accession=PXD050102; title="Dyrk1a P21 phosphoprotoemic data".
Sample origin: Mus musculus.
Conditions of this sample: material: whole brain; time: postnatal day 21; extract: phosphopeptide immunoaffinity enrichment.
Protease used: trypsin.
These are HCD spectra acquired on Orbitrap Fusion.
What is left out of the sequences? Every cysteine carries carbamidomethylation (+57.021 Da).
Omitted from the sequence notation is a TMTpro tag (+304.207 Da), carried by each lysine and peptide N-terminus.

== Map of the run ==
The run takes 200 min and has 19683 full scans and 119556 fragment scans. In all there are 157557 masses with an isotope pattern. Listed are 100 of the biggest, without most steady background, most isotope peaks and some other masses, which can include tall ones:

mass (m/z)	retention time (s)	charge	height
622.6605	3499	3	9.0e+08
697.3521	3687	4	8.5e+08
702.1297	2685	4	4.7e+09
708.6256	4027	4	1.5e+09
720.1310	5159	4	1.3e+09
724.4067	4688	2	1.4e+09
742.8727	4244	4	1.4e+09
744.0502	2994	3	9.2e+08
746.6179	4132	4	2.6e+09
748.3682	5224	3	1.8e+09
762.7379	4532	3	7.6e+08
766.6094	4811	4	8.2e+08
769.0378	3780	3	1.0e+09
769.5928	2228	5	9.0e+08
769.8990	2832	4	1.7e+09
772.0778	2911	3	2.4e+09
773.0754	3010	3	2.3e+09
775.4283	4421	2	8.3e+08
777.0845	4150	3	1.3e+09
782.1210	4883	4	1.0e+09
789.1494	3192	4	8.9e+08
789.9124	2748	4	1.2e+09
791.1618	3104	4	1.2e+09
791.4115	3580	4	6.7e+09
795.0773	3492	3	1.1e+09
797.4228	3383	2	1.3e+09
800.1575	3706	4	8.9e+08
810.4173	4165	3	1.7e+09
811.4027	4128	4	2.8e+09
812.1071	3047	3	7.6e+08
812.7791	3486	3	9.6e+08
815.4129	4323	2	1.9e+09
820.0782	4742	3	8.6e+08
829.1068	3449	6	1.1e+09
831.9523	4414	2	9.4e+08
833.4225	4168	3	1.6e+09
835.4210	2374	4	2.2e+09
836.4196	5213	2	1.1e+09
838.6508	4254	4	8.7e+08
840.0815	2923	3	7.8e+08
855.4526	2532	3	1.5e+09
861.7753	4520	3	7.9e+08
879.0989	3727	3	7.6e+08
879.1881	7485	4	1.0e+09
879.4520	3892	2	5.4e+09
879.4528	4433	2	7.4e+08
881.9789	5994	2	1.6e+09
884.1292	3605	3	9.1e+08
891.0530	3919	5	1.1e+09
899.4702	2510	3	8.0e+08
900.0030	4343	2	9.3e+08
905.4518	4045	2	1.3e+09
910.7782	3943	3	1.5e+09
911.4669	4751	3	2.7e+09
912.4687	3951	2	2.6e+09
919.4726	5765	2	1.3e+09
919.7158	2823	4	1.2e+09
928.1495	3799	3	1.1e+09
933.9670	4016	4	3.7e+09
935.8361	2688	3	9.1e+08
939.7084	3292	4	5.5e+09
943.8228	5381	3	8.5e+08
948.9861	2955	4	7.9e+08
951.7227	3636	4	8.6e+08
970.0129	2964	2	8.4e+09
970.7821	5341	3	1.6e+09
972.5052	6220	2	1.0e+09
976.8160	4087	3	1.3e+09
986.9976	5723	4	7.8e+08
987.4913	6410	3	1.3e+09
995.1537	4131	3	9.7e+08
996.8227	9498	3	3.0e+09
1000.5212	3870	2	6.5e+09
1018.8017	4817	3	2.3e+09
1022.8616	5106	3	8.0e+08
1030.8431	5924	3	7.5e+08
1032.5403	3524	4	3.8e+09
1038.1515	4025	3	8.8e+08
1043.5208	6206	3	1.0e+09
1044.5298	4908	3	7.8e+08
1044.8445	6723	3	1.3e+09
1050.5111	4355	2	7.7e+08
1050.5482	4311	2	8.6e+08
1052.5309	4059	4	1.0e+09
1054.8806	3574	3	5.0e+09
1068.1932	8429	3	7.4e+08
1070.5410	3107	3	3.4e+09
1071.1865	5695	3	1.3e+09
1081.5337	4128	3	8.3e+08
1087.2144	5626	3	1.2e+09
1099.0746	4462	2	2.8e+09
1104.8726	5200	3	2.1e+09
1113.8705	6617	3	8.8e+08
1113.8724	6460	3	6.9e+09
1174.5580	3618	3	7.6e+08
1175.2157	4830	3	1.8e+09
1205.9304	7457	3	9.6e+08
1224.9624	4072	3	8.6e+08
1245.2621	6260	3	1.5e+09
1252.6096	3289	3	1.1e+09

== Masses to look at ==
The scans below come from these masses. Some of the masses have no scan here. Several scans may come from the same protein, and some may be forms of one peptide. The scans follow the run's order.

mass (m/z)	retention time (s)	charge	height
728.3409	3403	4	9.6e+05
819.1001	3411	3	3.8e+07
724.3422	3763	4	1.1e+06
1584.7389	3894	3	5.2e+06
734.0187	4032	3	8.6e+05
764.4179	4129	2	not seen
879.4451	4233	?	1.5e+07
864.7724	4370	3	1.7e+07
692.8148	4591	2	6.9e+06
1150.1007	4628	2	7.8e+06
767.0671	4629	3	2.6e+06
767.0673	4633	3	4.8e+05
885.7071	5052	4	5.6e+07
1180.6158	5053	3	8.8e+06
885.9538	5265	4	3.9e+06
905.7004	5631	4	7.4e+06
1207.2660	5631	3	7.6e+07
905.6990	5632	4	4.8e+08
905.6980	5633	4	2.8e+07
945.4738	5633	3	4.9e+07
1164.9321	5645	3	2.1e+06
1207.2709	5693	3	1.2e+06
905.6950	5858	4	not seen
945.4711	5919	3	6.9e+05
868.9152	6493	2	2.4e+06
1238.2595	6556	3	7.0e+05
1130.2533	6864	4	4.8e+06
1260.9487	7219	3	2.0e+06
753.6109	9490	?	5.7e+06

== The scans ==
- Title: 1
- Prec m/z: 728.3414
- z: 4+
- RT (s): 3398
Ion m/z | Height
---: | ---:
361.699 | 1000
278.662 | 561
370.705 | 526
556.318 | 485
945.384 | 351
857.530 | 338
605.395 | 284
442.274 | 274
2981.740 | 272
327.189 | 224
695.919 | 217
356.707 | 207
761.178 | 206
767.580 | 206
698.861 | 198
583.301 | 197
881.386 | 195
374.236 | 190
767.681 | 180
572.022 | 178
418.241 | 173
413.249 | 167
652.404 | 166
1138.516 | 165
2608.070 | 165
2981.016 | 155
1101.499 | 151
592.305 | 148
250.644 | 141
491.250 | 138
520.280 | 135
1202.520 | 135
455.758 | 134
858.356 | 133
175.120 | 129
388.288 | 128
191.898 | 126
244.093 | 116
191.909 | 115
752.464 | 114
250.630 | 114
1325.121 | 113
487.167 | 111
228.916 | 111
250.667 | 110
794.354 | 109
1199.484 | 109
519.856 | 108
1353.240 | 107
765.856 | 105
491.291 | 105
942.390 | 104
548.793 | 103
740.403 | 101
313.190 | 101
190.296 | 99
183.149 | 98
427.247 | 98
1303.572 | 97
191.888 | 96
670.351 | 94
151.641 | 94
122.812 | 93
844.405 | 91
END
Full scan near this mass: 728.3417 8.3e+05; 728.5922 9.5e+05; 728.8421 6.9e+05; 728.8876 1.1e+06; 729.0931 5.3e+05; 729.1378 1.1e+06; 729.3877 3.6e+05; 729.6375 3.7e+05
Peptide: HNPSIGEGSVGGLTGSLSAS[Phospho]GSHM[Oxidation]DR
Probability correct: 0.50
Next best: HNPSIGEGSVGGLTGSLSASGS[Phospho]HM[Oxidation]DR, 0.45
From: E3 ubiquitin-protein ligase RNF19A (Rnf19a, P50636)
Ions assigned for the first candidate: 175.120 y1 | 244.093 internal GEG | 278.662 b2(2+) | 327.189 b3(2+) | 361.699 b4-H2O(2+) | 370.705 b4(2+) | 418.241 b5-H2O(2+) | 427.247 b5(2+) | 442.274 b1 | 455.758 b6(2+) | 520.280 b7(2+) | 548.793 b8(2+) | 556.318 b2 | 583.301 b9-H2O(2+) | 592.305 b9(2+) | 670.351 b11(2+) | 698.861 b12(2+) | 740.403 b4 | 765.856 y16-H3PO4(2+) | 858.356 y8-H3PO4 | 945.384 y9-H3PO4 | 1202.520 y12-H3PO4 | 1303.572 y13-H3PO4

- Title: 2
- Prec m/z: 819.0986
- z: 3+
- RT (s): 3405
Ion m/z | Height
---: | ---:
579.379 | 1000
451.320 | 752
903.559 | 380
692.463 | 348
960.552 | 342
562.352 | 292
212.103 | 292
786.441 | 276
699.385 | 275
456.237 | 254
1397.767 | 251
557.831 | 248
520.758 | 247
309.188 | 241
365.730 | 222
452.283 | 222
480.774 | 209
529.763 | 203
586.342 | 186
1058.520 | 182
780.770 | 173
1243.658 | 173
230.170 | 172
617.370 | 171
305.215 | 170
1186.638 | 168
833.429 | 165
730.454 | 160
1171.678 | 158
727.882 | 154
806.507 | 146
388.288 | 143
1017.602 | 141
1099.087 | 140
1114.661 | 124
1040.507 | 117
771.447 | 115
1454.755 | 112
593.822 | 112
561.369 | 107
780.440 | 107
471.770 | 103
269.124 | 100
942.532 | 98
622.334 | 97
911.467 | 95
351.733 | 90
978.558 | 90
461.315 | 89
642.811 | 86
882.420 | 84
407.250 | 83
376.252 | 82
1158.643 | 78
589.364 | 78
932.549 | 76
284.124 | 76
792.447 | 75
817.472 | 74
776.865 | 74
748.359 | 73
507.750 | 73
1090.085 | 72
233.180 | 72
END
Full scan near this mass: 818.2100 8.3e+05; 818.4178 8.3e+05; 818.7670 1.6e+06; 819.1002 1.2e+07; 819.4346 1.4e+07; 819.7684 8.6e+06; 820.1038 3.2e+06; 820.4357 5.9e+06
Peptide: RSS[Phospho]ITEPEGPGGPNIQK
Probability correct: 0.70
Next best: RS[Phospho]SITEPEGPGGPNIQK, 0.30
From: Apoptosis-stimulating of p53 protein 1 (Ppp1r13b, Q62415)
Ions assigned for the first candidate: 212.103 internal PN | 269.124 internal GPN | 284.124 internal PEG | 305.215 tag ion | 309.188 b3-H3PO4(2+) | 365.730 b4-H3PO4(2+) | 451.320 y1 | 452.283 y5(2+) | 456.237 b5-H2O(2+) | 461.315 b1 | 480.774 b6-H3PO4(2+) | 520.758 b6-H2O(2+) | 529.763 b6(2+) | 557.831 y8(2+) | 561.369 y2-H2O | 562.352 y2-NH3 | 579.379 y2 | 586.342 y9(2+) | 593.822 b8-H3PO4(2+) | 617.370 b3-H3PO4 | 622.334 b9-H3PO4(2+) | 642.811 b8(2+) | 692.463 y3 | 699.385 y11(2+) | 727.882 b12-H3PO4(2+) | 730.454 b4-H3PO4 | 748.359 b11(2+) | 776.865 b12(2+) | 786.441 precursor-H3PO4(3+) | 806.507 y4 | 833.429 b14-H3PO4(2+) | 882.420 b14(2+) | 903.559 y5 | 911.467 b5-H2O | 960.552 b6-H3PO4 | 1017.602 y7 | 1040.507 b6-H2O | 1058.520 b6 | 1114.661 y8 | 1171.678 y9 | 1186.638 b8-H3PO4 | 1243.658 b9-H3PO4 | 1397.767 y11 | 1454.755 b12-H3PO4

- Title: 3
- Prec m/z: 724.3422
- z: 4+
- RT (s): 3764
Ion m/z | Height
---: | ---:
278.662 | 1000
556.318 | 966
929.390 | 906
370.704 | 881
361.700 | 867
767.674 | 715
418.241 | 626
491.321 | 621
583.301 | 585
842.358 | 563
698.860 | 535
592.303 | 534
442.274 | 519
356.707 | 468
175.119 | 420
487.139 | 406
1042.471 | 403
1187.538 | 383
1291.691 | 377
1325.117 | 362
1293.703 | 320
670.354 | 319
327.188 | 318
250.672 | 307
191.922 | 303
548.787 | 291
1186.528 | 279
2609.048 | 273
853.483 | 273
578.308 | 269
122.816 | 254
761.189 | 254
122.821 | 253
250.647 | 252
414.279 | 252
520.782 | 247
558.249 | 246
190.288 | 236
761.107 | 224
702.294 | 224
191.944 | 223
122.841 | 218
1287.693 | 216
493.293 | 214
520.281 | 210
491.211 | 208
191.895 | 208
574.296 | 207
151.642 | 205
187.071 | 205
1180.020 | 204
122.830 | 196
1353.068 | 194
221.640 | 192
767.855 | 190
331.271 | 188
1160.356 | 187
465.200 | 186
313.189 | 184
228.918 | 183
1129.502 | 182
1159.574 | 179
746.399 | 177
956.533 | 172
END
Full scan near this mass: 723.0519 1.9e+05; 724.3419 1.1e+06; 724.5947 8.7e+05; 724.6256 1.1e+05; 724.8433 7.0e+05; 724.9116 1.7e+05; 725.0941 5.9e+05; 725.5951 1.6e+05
Peptide: HNPSIGEGSVGGLTGSLSAS[Phospho]GSHMDR
Probability correct: 0.90
From: E3 ubiquitin-protein ligase RNF19A (Rnf19a, P50636)
Ions assigned: 175.119 y1 | 187.071 internal GE | 221.640 b1(2+) | 278.662 b2(2+) | 327.188 b3(2+) | 361.700 b4-H2O(2+) | 370.704 b4(2+) | 414.279 a1 | 418.241 b5-H2O(2+) | 442.274 b1 | 465.200 y9-H3PO4(2+) | 520.281 b7(2+) | 520.782 b7(2+) 13C | 548.787 b8(2+) | 556.318 b2 | 558.249 y4 | 583.301 b9-H2O(2+) | 592.303 b9(2+) | 670.354 b11(2+) | 698.860 b12(2+) | 702.294 y6 | 746.399 b13-H2O(2+) | 842.358 y8-H3PO4 | 853.483 b5 | 929.390 y9-H3PO4 | 1042.471 y10-H3PO4 | 1129.502 y11-H3PO4 | 1186.528 y12-H3PO4 | 1187.538 y12-H3PO4 13C

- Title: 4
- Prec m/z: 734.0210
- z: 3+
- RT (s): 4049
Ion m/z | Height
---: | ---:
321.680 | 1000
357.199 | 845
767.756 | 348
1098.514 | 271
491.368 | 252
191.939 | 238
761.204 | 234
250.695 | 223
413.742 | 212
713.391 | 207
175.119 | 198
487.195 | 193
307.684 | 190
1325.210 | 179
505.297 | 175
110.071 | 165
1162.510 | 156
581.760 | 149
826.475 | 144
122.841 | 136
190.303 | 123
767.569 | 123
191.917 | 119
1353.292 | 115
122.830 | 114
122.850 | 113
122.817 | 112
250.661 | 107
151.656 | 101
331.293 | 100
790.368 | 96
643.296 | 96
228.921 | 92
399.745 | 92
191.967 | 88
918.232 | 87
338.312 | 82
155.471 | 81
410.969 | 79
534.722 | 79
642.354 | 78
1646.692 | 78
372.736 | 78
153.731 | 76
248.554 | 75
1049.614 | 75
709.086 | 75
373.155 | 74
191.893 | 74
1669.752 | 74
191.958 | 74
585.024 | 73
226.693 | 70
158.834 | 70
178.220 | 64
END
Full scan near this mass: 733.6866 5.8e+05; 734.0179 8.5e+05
Peptide: EAHAILPM[Oxidation]QFHS[Phospho]FDR as its M+1 isotope
Probability correct: 0.99
From: Neurobeachin (Nbea, Q9EPN1)
Ions assigned: 110.071 imm H | 175.119 y1 | 321.680 b3(2+) | 357.199 b4(2+) | 373.155 internal PM[Oxidation]Q | 413.742 b5(2+) | 505.297 b2 | 581.760 y9-H3PO4(2+) | 642.354 b3 | 643.296 y5-H3PO4 | 713.391 b4 | 790.368 y6-H3PO4 | 826.475 b5 | 1162.510 y9-H3PO4

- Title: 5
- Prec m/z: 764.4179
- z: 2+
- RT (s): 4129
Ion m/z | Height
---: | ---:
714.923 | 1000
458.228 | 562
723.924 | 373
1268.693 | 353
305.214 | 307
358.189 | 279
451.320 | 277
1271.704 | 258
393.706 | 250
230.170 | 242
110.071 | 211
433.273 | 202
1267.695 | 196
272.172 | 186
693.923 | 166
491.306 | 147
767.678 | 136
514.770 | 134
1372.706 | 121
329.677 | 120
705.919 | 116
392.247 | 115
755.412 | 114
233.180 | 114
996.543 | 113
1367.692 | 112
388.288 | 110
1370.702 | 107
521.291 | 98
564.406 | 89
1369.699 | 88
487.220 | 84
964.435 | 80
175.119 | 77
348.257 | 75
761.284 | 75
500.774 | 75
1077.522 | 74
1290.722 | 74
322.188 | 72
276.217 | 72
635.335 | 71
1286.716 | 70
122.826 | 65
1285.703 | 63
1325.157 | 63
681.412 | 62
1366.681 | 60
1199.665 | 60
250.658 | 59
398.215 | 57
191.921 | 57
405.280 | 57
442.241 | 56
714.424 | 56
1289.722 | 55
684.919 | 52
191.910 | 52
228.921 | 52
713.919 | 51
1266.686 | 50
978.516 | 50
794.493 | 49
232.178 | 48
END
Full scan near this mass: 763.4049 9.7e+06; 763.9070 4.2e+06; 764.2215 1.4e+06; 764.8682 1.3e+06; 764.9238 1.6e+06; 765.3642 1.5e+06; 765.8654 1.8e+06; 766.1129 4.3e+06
Peptide: SVY[Phospho]TEIK
Probability correct: 0.90
From: Sialic acid-binding Ig-like lectin 5 (Siglec5, Q920G3)
Ions assigned: 305.214 tag ion | 392.247 b1 | 451.320 y1 | 564.406 y2 | 755.412 precursor-H2O(2+) | 794.493 y4 | 964.435 b5 | 1077.522 b6

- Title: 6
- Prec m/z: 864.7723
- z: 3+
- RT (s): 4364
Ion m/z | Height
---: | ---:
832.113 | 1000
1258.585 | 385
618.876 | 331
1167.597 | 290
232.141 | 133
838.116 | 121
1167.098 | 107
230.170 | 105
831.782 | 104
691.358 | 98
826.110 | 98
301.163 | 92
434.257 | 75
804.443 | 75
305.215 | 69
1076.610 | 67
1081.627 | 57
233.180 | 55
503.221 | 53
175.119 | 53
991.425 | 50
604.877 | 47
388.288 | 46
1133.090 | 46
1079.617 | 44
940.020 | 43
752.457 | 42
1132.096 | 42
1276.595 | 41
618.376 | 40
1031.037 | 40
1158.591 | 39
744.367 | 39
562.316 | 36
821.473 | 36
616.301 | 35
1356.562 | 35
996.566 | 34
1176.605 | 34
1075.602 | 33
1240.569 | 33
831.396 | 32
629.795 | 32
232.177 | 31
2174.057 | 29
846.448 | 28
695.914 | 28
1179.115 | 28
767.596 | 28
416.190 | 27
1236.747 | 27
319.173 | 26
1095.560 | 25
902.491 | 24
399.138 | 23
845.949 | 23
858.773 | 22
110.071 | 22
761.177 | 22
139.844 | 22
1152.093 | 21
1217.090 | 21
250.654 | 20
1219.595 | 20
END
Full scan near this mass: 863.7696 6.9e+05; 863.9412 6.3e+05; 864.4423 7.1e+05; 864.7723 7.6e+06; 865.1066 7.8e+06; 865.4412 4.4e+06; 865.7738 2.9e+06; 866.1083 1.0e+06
Peptide: EQELKPGLCSGALSDS[Phospho]GR
Probability correct: 0.95
From: Leucine zipper putative tumor suppressor 1 (Lzts1, P60853)
Ions assigned: 175.119 y1 | 232.141 y2 | 301.163 y3-H3PO4 | 305.215 tag ion | 399.138 y3 | 416.190 y4-H3PO4 | 434.257 b1 | 503.221 y5-H3PO4 | 562.316 b2 | 616.301 y6-H3PO4 | 618.876 b5(2+) | 629.795 y13-H3PO4(2+) | 691.358 b3 | 695.914 b7(2+) | 744.367 y8-H3PO4 | 752.457 b8(2+) | 804.443 b4 | 831.396 y9-H3PO4 | 832.113 precursor-H3PO4(3+) | 845.949 y14-H3PO4(2+) | 846.448 y14-H3PO4(2+) 13C | 858.773 precursor-H2O(3+) | 902.491 y15-H3PO4(2+) | 940.020 b12(2+) | 991.425 y10-H3PO4 | 996.566 b13(2+) | 1031.037 y17-H3PO4(2+) | 1132.096 b16-H3PO4(2+) | 1236.747 b5 | 1258.585 y13-H3PO4 | 1356.562 y13

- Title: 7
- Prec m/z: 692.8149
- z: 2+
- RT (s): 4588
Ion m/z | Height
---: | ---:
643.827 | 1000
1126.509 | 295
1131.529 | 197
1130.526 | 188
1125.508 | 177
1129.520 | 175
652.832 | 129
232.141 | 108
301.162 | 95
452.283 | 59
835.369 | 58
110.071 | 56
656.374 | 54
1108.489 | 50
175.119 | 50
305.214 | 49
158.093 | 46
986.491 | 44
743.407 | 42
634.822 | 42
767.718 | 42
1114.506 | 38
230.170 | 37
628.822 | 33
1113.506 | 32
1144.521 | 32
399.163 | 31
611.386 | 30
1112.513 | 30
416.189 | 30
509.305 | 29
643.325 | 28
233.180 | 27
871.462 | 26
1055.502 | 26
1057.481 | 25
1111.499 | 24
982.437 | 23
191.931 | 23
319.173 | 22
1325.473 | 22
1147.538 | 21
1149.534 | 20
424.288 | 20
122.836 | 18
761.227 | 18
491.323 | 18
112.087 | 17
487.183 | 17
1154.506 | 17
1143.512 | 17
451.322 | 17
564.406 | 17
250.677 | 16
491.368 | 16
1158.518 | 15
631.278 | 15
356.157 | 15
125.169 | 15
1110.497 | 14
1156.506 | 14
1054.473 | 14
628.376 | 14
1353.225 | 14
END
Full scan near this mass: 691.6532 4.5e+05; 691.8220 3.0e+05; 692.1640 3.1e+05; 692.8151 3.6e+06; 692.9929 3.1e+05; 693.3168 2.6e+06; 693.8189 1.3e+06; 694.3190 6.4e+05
Peptide: FGFSQDS[Phospho]GR
Probability correct: 0.99
From: Leucine zipper putative tumor suppressor 1 (Lzts1, P60853)
Ions assigned: 112.087 imm R-NH3 | 158.093 y1-NH3 | 175.119 y1 | 232.141 y2 | 301.162 y3-H3PO4 | 305.214 tag ion | 416.189 y4-H3PO4 | 424.288 a1 | 452.283 b1 | 509.305 b2 | 628.376 a3 | 631.278 y6-H3PO4 | 643.827 precursor-H3PO4(2+) | 656.374 b3 | 743.407 b4 | 835.369 y8-H3PO4 | 871.462 b5 | 986.491 b6

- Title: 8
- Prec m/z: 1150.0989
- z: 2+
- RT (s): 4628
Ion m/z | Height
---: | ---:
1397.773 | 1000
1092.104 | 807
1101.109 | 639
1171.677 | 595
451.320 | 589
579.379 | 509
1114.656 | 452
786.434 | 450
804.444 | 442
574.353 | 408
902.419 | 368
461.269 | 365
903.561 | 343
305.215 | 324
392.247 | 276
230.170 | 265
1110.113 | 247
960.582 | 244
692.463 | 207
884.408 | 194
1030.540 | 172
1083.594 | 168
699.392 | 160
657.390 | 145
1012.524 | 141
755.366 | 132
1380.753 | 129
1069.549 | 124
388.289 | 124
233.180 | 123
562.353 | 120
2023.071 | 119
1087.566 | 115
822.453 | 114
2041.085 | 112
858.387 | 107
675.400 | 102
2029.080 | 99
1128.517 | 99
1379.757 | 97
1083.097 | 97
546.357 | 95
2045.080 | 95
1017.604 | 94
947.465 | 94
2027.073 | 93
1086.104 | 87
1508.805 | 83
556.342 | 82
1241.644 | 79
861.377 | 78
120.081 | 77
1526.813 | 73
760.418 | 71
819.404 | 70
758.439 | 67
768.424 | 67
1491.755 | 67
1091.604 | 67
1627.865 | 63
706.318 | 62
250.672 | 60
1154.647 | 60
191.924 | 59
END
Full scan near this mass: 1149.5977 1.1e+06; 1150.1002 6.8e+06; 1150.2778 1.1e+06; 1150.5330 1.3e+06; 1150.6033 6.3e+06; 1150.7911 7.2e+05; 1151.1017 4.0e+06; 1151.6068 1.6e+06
Peptide: SS[Phospho]ITEPEGPGGPNIQK
Probability correct: 0.98
From: Apoptosis-stimulating of p53 protein 1 (Ppp1r13b, Q62415)
Ions assigned: 305.215 tag ion | 392.247 b1 | 451.320 y1 | 461.269 b2-H3PO4 | 562.353 y2-NH3 | 574.353 b3-H3PO4 | 579.379 y2 | 675.400 b4-H3PO4 | 692.463 y3 | 699.392 y11(2+) | 755.366 b4-H2O | 804.444 b5-H3PO4 | 884.408 b5-H2O | 902.419 b5 | 903.561 y5 | 960.582 y6 | 1017.604 y7 | 1030.540 b7-H3PO4 | 1087.566 b8-H3PO4 | 1101.109 precursor-H3PO4(2+) | 1114.656 y8 | 1128.517 b7 | 1154.647 y9-NH3 | 1171.677 y9 | 1241.644 b10-H3PO4 | 1379.757 y11-H2O | 1380.753 y11-NH3 | 1397.773 y11 | 1508.805 y12-H2O | 1526.813 y12 | 1627.865 y13

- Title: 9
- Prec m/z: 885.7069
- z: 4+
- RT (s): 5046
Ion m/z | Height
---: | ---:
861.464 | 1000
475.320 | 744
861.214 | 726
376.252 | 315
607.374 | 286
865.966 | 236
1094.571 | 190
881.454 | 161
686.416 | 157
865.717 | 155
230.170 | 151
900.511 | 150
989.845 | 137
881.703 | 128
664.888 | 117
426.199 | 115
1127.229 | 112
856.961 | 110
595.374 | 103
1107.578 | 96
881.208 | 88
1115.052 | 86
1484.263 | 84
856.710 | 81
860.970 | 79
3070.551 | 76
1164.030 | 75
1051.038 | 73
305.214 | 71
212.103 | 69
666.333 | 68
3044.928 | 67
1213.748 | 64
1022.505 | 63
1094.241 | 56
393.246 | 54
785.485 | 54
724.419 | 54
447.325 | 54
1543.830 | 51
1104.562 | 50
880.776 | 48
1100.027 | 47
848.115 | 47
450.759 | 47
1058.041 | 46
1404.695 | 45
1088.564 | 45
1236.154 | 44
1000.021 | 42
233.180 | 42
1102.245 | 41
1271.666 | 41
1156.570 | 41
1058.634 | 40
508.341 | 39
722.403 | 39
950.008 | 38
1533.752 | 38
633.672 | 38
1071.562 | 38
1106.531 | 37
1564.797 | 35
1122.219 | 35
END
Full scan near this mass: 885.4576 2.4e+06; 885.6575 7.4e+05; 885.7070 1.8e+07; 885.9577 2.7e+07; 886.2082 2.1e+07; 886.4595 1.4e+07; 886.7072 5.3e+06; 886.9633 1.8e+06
Peptide: AVPNVDAGSIISDTERS[Phospho]DDGKESGK
Probability correct: 0.70
Next best: AVPNVDAGSIISDT[Phospho]ERSDDGKESGK, 0.25
From: Neurobeachin (Nbea, Q9EPN1)
Ions assigned for the first candidate: 212.103 internal PN | 305.214 tag ion | 376.252 b1 | 426.199 internal PNVD | 447.325 a2 | 475.320 b2 | 508.341 y2 | 595.374 y3 | 607.374 y6(2+) | 664.888 y7(2+) | 666.333 y12(3+) | 686.416 b4 | 722.403 y8(2+) | 724.419 y4 | 785.485 b5 | 861.214 precursor-H3PO4(4+) | 861.464 precursor-H3PO4(4+) 13C | 880.776 y19(3+) | 881.208 precursor-H2O(4+) | 881.454 precursor-NH3(4+) | 881.703 precursor-NH3(4+) 13C | 900.511 b6 | 950.008 y12-H3PO4(2+) | 1000.021 b17-H3PO4(2+) | 1022.505 y23(3+) | 1051.038 y14-H3PO4(2+) | 1100.027 y14(2+) | 1106.531 b18(2+) | 1107.578 y15-H3PO4(2+) | 1115.052 b19-H3PO4(2+) | 1156.570 y15(2+) | 1213.748 y6 | 1236.154 y18-H3PO4(2+) | 1271.666 y19-H3PO4(2+) | 1484.263 y23-H3PO4(2+) | 1543.830 b13

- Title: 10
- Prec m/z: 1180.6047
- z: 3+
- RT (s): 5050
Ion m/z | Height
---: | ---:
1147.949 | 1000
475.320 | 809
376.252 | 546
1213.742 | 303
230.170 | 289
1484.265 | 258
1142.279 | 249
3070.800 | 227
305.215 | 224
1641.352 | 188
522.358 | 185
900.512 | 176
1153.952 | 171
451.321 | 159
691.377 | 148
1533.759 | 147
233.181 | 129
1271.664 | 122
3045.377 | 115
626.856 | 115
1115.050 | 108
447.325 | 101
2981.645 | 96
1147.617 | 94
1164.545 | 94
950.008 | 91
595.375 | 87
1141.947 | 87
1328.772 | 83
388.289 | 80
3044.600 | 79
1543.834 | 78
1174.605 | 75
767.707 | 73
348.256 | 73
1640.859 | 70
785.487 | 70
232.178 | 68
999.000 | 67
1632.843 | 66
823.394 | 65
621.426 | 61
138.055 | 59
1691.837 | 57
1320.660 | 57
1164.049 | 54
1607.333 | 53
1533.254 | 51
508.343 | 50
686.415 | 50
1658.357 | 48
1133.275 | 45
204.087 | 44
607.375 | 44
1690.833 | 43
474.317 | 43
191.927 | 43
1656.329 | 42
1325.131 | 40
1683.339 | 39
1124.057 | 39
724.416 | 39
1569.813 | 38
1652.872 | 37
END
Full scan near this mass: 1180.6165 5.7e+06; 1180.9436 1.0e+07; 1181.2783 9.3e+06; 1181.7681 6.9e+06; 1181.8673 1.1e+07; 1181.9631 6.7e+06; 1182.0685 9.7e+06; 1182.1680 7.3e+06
Peptide: AVPNVDAGSIISDTERS[Phospho]DDGKESGK
Probability correct: 0.75
Next best: AVPNVDAGSIISDT[Phospho]ERSDDGKESGK, 0.25
From: Neurobeachin (Nbea, Q9EPN1)
Ions assigned for the first candidate: 305.215 tag ion | 348.256 a1 | 376.252 b1 | 447.325 a2 | 451.321 y1 | 475.320 b2 | 508.343 y2 | 595.375 y3 | 607.375 y6(2+) | 686.415 b4 | 724.416 y4 | 785.487 b5 | 900.512 b6 | 950.008 y12-H3PO4(2+) | 999.000 y12(2+) | 1115.050 b19-H3PO4(2+) | 1147.949 precursor-H3PO4(3+) | 1164.049 b19(2+) | 1164.545 b19(2+) 13C | 1174.605 precursor-H2O(3+) | 1213.742 y6 | 1271.664 y19-H3PO4(2+) | 1320.660 y19(2+) | 1328.772 y7 | 1484.265 y23-H3PO4(2+) | 1533.254 y23(2+) | 1533.759 y23(2+) 13C | 1543.834 b13

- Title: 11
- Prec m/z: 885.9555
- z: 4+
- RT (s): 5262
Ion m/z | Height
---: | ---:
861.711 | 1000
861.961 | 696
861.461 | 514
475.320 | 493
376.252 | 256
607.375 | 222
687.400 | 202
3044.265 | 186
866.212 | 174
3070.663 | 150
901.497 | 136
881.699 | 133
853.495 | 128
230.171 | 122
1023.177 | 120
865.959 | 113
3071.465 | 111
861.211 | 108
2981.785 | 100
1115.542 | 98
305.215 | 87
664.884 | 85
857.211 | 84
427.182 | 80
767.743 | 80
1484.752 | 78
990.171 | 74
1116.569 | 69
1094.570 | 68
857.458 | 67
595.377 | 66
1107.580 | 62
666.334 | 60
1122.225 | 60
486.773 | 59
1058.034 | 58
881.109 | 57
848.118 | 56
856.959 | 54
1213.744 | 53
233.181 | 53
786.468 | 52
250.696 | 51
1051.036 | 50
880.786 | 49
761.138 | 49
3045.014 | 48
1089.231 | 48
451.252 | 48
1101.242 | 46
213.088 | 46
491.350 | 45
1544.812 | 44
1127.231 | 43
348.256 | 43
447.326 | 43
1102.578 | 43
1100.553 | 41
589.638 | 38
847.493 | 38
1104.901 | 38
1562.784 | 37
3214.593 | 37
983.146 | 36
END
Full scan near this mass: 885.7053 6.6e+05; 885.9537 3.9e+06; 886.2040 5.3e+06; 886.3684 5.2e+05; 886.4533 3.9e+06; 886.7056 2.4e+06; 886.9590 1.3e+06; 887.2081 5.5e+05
Peptide: AVPN[Deamidated]VDAGSIISDT[Phospho]ERSDDGKESGK
Probability correct: 0.90
From: Neurobeachin (Nbea, Q9EPN1)
Ions assigned: 305.215 tag ion | 348.256 a1 | 376.252 b1 | 427.182 internal PN[Deamidated]VD | 447.326 a2 | 475.320 b2 | 595.377 y3 | 607.375 y6(2+) | 664.884 y7(2+) | 666.334 y12(3+) | 687.400 b4 | 786.468 b5 | 861.461 precursor-H3PO4(4+) | 861.711 precursor-H3PO4(4+) 13C | 861.961 precursor-H3PO4(4+) 13C2 | 881.699 precursor-NH3(4+) | 901.497 b6 | 1051.036 y14-H3PO4(2+) | 1058.034 b18-H3PO4(2+) | 1107.580 y15-H3PO4(2+) | 1115.542 b19-H3PO4(2+) | 1213.744 y6 | 1484.752 y23-H3PO4(2+) | 1544.812 b13

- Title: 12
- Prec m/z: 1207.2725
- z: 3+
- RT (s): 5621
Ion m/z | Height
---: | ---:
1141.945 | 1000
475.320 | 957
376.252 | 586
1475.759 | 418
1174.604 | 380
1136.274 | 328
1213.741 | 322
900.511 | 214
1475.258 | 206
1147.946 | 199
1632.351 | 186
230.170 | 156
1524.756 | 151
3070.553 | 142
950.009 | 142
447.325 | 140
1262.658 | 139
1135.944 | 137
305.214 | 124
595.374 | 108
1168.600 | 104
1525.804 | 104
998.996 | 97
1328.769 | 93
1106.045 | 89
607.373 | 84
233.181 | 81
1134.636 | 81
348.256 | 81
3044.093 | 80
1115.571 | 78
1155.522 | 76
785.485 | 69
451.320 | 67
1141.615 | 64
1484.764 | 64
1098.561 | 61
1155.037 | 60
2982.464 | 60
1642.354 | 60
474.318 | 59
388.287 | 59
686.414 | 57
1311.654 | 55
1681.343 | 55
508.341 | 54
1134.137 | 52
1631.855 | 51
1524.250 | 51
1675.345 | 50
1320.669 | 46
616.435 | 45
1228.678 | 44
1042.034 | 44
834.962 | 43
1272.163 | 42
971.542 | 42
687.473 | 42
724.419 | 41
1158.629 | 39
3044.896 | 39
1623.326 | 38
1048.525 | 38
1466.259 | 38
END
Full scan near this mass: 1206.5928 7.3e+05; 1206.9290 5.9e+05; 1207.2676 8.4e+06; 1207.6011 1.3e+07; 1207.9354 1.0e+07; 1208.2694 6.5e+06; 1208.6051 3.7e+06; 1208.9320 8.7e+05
Compared with scan 11, this peptide measures about 79.00 Da heavier. The peaks in common include scan 11's b1, b2, y3, y6 and y6(2+).
Peptide: AVPNVDAGSIIS[Phospho]DTERS[Phospho]DDGKESGK
Probability correct: 0.85
Next best: AVPNVDAGS[Phospho]IISDTERS[Phospho]DDGKESGK, 0.10
From: Neurobeachin (Nbea, Q9EPN1)
Ions assigned for the first candidate: 305.214 tag ion | 348.256 a1 | 376.252 b1 | 447.325 a2 | 451.320 y1 | 475.320 b2 | 508.341 y2 | 595.374 y3 | 607.373 y6(2+) | 686.414 b4 | 724.419 y4 | 785.485 b5 | 834.962 y10-H3PO4(2+) | 900.511 b6 | 950.009 y12-H3PO4(2+) | 971.542 b7 | 998.996 y12(2+) | 1155.037 b19-H3PO4(2+) | 1174.604 precursor-H3PO4(3+) | 1213.741 y6 | 1228.678 b10 | 1311.654 y19-H3PO4(2+) | 1328.769 y7 | 1524.250 y23-H3PO4(2+) | 1524.756 y23-H3PO4(2+) 13C

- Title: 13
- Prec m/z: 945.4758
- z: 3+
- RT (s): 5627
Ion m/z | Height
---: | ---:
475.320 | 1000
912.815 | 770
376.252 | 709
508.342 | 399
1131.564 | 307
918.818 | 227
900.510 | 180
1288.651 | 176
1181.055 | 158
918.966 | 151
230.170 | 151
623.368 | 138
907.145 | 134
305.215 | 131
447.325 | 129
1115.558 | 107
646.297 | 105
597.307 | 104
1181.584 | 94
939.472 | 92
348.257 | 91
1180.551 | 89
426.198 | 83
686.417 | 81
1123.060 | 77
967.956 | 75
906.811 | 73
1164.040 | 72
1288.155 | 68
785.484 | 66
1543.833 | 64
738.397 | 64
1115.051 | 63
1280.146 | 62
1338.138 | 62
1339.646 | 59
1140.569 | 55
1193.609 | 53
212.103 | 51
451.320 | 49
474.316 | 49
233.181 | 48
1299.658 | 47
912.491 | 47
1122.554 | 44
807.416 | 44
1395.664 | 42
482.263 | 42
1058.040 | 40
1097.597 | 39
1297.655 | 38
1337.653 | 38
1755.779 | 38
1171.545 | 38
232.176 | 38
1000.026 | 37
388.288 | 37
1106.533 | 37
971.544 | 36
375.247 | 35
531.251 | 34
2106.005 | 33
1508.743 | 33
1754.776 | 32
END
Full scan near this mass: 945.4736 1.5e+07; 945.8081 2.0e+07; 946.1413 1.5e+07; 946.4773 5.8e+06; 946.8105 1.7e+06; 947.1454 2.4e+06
Compared with scan 12, this peptide measures about 785.39 Da lighter. Recurring here: scan 12's b1, b2, b4, b5, b6, b7, y1 and y2.
Peptide: AVPNVDAGSIISDTERS[Phospho]DDGK
Probability correct: 0.99
From: Neurobeachin (Nbea, Q9EPN1)
Ions assigned: 212.103 internal PN | 305.215 tag ion | 348.257 a1 | 376.252 b1 | 426.198 internal PNVD | 447.325 a2 | 451.320 y1 | 475.320 b2 | 482.263 y6-H3PO4(2+) | 508.342 y2 | 531.251 y6(2+) | 597.307 y8-H3PO4(2+) | 623.368 y3 | 646.297 y8(2+) | 686.417 b4 | 738.397 y4 | 785.484 b5 | 807.416 y5-H3PO4 | 900.510 b6 | 912.815 precursor-H3PO4(3+) | 918.966 y15-H3PO4(2+) | 939.472 precursor-H2O(3+) | 967.956 y15(2+) | 971.544 b7 | 1000.026 b17-H3PO4(2+) | 1097.597 b9-H2O | 1106.533 b18(2+) | 1115.051 b19-H3PO4(2+) | 1115.558 b19-H3PO4(2+) 13C | 1131.564 y19-H3PO4(2+) | 1164.040 b19(2+) | 1171.545 y19-H2O(2+) | 1180.551 y19(2+) | 1181.055 y19(2+) 13C | 1193.609 y8-H3PO4 | 1395.664 y10-H3PO4 | 1508.743 y11-H3PO4 | 1543.833 b13

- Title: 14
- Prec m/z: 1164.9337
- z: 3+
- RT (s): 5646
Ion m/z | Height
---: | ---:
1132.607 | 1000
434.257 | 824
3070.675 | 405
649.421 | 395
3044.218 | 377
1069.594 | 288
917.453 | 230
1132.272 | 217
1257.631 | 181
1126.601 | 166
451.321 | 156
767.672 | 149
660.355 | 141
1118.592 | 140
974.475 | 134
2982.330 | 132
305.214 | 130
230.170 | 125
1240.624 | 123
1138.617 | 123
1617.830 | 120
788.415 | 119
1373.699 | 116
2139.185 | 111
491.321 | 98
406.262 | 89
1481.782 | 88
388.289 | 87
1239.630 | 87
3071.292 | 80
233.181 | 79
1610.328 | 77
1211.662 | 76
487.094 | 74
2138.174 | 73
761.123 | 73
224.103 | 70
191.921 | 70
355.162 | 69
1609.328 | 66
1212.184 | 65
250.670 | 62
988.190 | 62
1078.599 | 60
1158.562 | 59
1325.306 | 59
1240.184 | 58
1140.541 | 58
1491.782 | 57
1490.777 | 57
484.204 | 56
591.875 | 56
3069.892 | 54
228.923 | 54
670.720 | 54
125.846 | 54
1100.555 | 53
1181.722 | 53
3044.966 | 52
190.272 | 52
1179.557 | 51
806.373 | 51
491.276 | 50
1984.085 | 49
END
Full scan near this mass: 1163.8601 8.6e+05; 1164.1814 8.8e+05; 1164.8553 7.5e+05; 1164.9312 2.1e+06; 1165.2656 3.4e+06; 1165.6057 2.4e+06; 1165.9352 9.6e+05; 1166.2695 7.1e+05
Peptide: EPEQEGPSVPGEGSTVESLPRPLS[Phospho]PTK
Probability correct: 0.85
From: Apoptosis-stimulating of p53 protein 1 (Ppp1r13b, Q62415)
Ions assigned: 305.214 tag ion | 355.162 internal PEQ | 406.262 a1 | 434.257 b1 | 451.321 y1 | 484.204 internal PEQE | 649.421 y3 | 660.355 b3 | 788.415 b4 | 917.453 b5 | 974.475 b6 | 1069.594 y18-H3PO4(2+) | 1118.592 y18(2+) | 1132.272 precursor-H3PO4(3+) | 1140.541 b8-H2O | 1158.562 b8 | 1181.722 y8-H3PO4 | 1239.630 b9-H2O | 1240.624 b9-H2O 13C | 1257.631 b9 | 1373.699 b24-H3PO4(2+) | 2138.174 y18-H3PO4 | 2139.185 y18-H3PO4 13C

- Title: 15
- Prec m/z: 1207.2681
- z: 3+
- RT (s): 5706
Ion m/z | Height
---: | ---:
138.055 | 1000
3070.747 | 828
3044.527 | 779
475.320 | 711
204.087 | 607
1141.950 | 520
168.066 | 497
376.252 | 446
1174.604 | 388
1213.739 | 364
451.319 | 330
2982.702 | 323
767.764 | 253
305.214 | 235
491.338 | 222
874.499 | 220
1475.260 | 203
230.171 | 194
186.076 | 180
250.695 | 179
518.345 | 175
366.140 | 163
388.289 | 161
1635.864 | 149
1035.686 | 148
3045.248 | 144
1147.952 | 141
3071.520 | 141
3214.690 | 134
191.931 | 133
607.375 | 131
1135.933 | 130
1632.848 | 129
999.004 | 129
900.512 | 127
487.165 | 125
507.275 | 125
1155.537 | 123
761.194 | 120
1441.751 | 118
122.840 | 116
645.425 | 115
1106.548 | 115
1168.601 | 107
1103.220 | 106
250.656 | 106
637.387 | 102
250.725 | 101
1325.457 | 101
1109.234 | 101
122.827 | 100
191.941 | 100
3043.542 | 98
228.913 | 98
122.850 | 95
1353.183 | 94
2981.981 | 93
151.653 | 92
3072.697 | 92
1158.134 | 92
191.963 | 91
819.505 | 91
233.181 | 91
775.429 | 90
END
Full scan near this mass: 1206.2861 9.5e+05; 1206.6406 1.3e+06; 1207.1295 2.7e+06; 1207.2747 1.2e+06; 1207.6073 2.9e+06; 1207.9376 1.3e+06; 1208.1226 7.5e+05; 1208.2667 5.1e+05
Peptide: AVPNVDAGS[Phospho]IISDTERS[Phospho]DDGKESGK
Probability correct: 0.45
Next best: AVPNVDAGS[Phospho]IISDT[Phospho]ERSDDGKESGK, 0.20; AVPNVDAGSIIS[Phospho]DTERS[Phospho]DDGKESGK, 0.15; AVPNVDAGS[Phospho]IIS[Phospho]DTERSDDGKESGK, 0.05
From: Neurobeachin (Nbea, Q9EPN1)
Ions assigned for the first candidate: 305.214 tag ion | 376.252 b1 | 451.319 y1 | 475.320 b2 | 607.375 y6(2+) | 900.512 b6 | 999.004 y12(2+) | 1174.604 precursor-H3PO4(3+) | 1213.739 y6

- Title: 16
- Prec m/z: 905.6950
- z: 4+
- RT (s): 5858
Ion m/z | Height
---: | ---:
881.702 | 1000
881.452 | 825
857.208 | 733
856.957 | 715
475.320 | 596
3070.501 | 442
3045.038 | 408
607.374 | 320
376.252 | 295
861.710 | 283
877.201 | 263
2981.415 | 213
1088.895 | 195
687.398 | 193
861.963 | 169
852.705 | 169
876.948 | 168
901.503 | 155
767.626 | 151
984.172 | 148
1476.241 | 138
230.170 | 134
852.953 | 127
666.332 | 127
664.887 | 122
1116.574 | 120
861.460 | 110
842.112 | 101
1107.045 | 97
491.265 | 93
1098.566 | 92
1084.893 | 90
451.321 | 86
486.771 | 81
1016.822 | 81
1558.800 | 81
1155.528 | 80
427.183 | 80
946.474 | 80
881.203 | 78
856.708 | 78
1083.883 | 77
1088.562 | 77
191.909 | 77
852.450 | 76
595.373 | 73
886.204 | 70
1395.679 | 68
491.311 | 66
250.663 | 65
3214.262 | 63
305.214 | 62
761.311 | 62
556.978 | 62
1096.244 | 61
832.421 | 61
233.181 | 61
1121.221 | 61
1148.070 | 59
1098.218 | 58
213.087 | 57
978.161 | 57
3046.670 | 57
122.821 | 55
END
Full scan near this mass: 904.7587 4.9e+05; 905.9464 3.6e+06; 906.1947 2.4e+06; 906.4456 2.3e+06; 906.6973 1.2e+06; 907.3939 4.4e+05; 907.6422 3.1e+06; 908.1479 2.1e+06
Peptide: AVPNVDAGS[Phospho]IIS[Phospho]DTERSDDGKESGK
Probability correct: 0.25
Next best: AVPNVDAGSIIS[Phospho]DTERS[Phospho]DDGKESGK, 0.15; AVPNVDAGS[Phospho]IISDTERS[Phospho]DDGKESGK, 0.15; AVPNVDAGSIISDT[Phospho]ERS[Phospho]DDGKESGK, 0.10
From: Neurobeachin (Nbea, Q9EPN1), if the peptide is right
Ions assigned for the first candidate: 305.214 tag ion | 376.252 b1 | 451.321 y1 | 475.320 b2 | 491.311 y2-NH3 | 595.373 y3 | 607.374 y6(2+) | 664.887 y7(2+) | 881.203 precursor-H3PO4(4+)

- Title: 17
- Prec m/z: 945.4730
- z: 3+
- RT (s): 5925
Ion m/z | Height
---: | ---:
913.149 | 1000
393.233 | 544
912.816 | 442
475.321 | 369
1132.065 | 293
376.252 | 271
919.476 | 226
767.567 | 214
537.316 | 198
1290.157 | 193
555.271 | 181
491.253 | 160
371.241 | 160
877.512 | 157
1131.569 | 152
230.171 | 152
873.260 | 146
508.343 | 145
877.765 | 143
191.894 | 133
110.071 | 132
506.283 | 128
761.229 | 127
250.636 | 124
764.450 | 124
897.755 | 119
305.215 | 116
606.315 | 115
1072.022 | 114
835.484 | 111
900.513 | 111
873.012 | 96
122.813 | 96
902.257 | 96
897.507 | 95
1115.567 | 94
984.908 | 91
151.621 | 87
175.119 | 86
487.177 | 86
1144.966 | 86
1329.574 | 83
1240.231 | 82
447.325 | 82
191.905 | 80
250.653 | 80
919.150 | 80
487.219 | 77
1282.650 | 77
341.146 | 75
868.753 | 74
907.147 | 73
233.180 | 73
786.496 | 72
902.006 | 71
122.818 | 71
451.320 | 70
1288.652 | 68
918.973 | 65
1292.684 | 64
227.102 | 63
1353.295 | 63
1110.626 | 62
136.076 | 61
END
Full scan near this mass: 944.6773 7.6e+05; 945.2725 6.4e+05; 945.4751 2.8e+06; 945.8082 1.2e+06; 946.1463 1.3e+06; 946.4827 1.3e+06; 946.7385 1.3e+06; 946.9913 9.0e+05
Same precursor as scan 13, but 5 min later. A modification may sit on another residue here, which would move the fragments between the two sites. The peaks in common include scan 13's b1, b2, b6, y1 and y2.
Peptide: AVPNVDAGS[Phospho]IISDTERSDDGK
Probability correct: 0.60
Next best: AVPNVDAGSIIS[Phospho]DTERSDDGK, 0.25
From: Neurobeachin (Nbea, Q9EPN1)
Ions assigned for the first candidate: 305.215 tag ion | 376.252 b1 | 447.325 a2 | 451.320 y1 | 475.321 b2 | 508.343 y2 | 606.315 y8(2+) | 900.513 b6 | 912.816 precursor-H3PO4(3+) | 913.149 precursor-H3PO4(3+) 13C | 918.973 y15-H3PO4(2+) | 1131.569 y19-H3PO4(2+) | 1132.065 y19-H3PO4(2+) 13C

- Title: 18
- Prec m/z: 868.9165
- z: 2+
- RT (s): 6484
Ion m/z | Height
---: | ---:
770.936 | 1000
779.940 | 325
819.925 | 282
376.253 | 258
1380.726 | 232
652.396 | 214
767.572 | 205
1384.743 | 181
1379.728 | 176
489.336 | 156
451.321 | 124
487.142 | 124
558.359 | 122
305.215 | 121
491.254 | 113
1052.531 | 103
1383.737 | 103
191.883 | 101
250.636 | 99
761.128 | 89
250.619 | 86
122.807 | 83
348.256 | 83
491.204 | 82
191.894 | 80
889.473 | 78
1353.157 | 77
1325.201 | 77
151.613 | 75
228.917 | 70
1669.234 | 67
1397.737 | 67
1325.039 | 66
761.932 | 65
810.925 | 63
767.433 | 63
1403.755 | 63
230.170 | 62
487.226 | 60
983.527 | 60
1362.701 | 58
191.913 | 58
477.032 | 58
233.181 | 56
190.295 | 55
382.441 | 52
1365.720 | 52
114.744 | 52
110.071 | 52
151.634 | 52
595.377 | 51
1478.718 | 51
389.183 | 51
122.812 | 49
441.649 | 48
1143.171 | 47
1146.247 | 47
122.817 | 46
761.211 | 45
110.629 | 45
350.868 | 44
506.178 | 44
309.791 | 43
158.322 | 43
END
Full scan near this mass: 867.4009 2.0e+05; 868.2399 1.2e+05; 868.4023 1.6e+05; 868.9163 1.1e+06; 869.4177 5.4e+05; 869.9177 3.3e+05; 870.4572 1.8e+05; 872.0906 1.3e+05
Peptide: ALS[Phospho]FS[Phospho]DGGSK
Probability correct: 0.99
From: Leucine zipper putative tumor suppressor 1 (Lzts1, P60853)
Ions assigned: 305.215 tag ion | 348.256 a1 | 376.253 b1 | 451.321 y1 | 489.336 b2 | 558.359 b3-H3PO4 | 595.377 y3 | 652.396 y4 | 767.433 y5 | 819.925 precursor-H3PO4(2+)

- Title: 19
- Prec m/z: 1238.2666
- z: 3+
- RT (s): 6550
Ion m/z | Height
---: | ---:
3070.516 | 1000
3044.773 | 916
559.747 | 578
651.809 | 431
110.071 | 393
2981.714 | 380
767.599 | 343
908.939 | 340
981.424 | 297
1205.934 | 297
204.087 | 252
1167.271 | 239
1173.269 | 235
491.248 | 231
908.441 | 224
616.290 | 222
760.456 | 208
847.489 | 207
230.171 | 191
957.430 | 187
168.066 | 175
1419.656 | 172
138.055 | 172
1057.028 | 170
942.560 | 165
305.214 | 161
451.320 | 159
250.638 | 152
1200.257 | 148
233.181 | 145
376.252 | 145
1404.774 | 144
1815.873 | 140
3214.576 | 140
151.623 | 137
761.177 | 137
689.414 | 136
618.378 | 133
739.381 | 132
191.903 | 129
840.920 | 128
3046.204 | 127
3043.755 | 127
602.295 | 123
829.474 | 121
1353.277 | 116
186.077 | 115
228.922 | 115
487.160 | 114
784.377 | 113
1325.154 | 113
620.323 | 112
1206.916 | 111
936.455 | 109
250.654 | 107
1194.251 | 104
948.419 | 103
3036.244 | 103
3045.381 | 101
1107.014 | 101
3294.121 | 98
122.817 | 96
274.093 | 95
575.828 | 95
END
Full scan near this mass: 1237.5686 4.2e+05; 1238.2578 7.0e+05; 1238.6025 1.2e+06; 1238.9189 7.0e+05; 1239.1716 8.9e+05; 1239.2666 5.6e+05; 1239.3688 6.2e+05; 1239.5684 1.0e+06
Peptide: ALEAASLSQQTPSLPGS[Phospho]DS[Phospho]EEEEEVGRK
Probability correct: 0.80
From: Ribosomal RNA-processing protein 8 (Rrp8, Q9DB85), if the peptide is right
Ions assigned: 305.214 tag ion | 376.252 b1 | 451.320 y1 | 575.828 y7(2+) | 618.378 b3 | 689.414 b4 | 739.381 y10-H3PO4(2+) | 760.456 b5 | 829.474 b6-H2O | 847.489 b6 | 942.560 b7-H2O | 957.430 y14-H3PO4(2+) | 1404.774 b11

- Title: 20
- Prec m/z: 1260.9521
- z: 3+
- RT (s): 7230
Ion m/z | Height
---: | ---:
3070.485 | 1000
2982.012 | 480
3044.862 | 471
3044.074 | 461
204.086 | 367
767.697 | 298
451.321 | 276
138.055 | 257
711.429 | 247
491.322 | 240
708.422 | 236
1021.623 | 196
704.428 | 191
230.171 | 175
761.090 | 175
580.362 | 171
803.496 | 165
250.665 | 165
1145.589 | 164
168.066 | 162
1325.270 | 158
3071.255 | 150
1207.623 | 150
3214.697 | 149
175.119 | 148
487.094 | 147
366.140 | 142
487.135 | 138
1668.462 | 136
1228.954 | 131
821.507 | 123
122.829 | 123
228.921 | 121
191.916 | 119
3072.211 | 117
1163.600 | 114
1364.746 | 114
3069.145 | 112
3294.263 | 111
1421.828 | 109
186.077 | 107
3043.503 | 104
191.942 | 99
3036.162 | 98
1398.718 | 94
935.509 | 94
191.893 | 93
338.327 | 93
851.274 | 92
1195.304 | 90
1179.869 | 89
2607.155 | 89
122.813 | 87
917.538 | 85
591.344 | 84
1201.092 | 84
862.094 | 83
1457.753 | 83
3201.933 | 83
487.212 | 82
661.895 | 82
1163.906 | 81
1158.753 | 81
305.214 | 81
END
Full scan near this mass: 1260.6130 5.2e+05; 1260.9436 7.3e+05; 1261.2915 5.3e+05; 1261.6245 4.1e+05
Peptide: SQAIVNQNS[Phospho]ETELM[Oxidation]LEGDDDAVSLLQEK
Probability correct: 0.70
Next best: SQAIVNQNSET[Phospho]ELM[Oxidation]LEGDDDAVSLLQEK, 0.20
From: Neurobeachin (Nbea, Q9EPN1)
Ions assigned for the first candidate: 305.214 tag ion | 451.321 y1 | 580.362 y2 | 591.344 b3 | 704.428 b4 | 708.422 y3 | 803.496 b5 | 821.507 y4 | 917.538 b6 | 1021.623 y6

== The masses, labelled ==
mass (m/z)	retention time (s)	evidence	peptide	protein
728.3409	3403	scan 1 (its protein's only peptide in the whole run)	HNPSIGEGSVGGLTGSLSAS[Phospho]GSHM[Oxidation]DR (site uncertain)	Rnf19a (rests on one peptide)
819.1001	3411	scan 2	RSS[Phospho]ITEPEGPGGPNIQK (site uncertain)	Ppp1r13b
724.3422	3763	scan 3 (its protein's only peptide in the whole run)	HNPSIGEGSVGGLTGSLSAS[Phospho]GSHMDR	Rnf19a (rests on one peptide)
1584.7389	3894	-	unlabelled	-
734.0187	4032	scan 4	EAHAILPM[Oxidation]QFHS[Phospho]FDR as its M+1 isotope	Nbea
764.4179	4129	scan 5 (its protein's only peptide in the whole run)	SVY[Phospho]TEIK	Siglec5 (rests on one peptide)
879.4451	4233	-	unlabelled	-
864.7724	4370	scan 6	EQELKPGLCSGALSDS[Phospho]GR	Lzts1
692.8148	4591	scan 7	FGFSQDS[Phospho]GR	Lzts1
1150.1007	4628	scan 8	SS[Phospho]ITEPEGPGGPNIQK	Ppp1r13b
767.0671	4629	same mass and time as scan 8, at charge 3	SS[Phospho]ITEPEGPGGPNIQK	Ppp1r13b
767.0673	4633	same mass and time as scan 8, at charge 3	SS[Phospho]ITEPEGPGGPNIQK	Ppp1r13b
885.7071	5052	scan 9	AVPNVDAGSIISDTERS[Phospho]DDGKESGK (site uncertain)	Nbea
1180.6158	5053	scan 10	AVPNVDAGSIISDTERS[Phospho]DDGKESGK (site uncertain)	Nbea
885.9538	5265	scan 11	AVPN[Deamidated]VDAGSIISDT[Phospho]ERSDDGKESGK	Nbea
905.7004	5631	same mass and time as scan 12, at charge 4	AVPNVDAGSIIS[Phospho]DTERS[Phospho]DDGKESGK (site uncertain)	Nbea
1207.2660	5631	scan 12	AVPNVDAGSIIS[Phospho]DTERS[Phospho]DDGKESGK (site uncertain)	Nbea
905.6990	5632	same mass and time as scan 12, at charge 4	AVPNVDAGSIIS[Phospho]DTERS[Phospho]DDGKESGK (site uncertain)	Nbea
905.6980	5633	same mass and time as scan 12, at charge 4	AVPNVDAGSIIS[Phospho]DTERS[Phospho]DDGKESGK (site uncertain)	Nbea
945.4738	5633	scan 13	AVPNVDAGSIISDTERS[Phospho]DDGK	Nbea
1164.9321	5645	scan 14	EPEQEGPSVPGEGSTVESLPRPLS[Phospho]PTK	Ppp1r13b
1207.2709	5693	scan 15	AVPNVDAGS[Phospho]IISDTERS[Phospho]DDGKESGK (site uncertain)	Nbea
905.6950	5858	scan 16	AVPNVDAGS[Phospho]IIS[Phospho]DTERSDDGKESGK (only a guess)	Nbea, if the peptide is right
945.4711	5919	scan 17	AVPNVDAGS[Phospho]IISDTERSDDGK (site uncertain)	Nbea
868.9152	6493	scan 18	ALS[Phospho]FS[Phospho]DGGSK	Lzts1
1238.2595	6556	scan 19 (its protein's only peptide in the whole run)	ALEAASLSQQTPSLPGS[Phospho]DS[Phospho]EEEEEVGRK (uncertain)	Rrp8, if the peptide is right (rests on one peptide)
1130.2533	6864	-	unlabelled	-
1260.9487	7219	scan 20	SQAIVNQNS[Phospho]ETELM[Oxidation]LEGDDDAVSLLQEK (site uncertain)	Nbea
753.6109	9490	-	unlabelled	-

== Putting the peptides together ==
- Scans 2, 8 and 14: 3 peptides of Apoptosis-stimulating of p53 protein 1 (Ppp1r13b, Q62415). These scans cover residues 646-672 and 706-722 of its 1087 residues.
- Scans 4, 9, 10, 11, 12, 13, 15, 17 and 20: 4 peptides of Neurobeachin (Nbea, Q9EPN1). These scans cover residues 1241-1265, 1765-1779 and 2106-2133 of its 2936 residues. Scan 16 may belong here too.
- Scans 6, 7 and 18: 3 peptides of Leucine zipper putative tumor suppressor 1 (Lzts1, P60853). These scans cover residues 44-52, 159-176 and 229-238 of its 599 residues.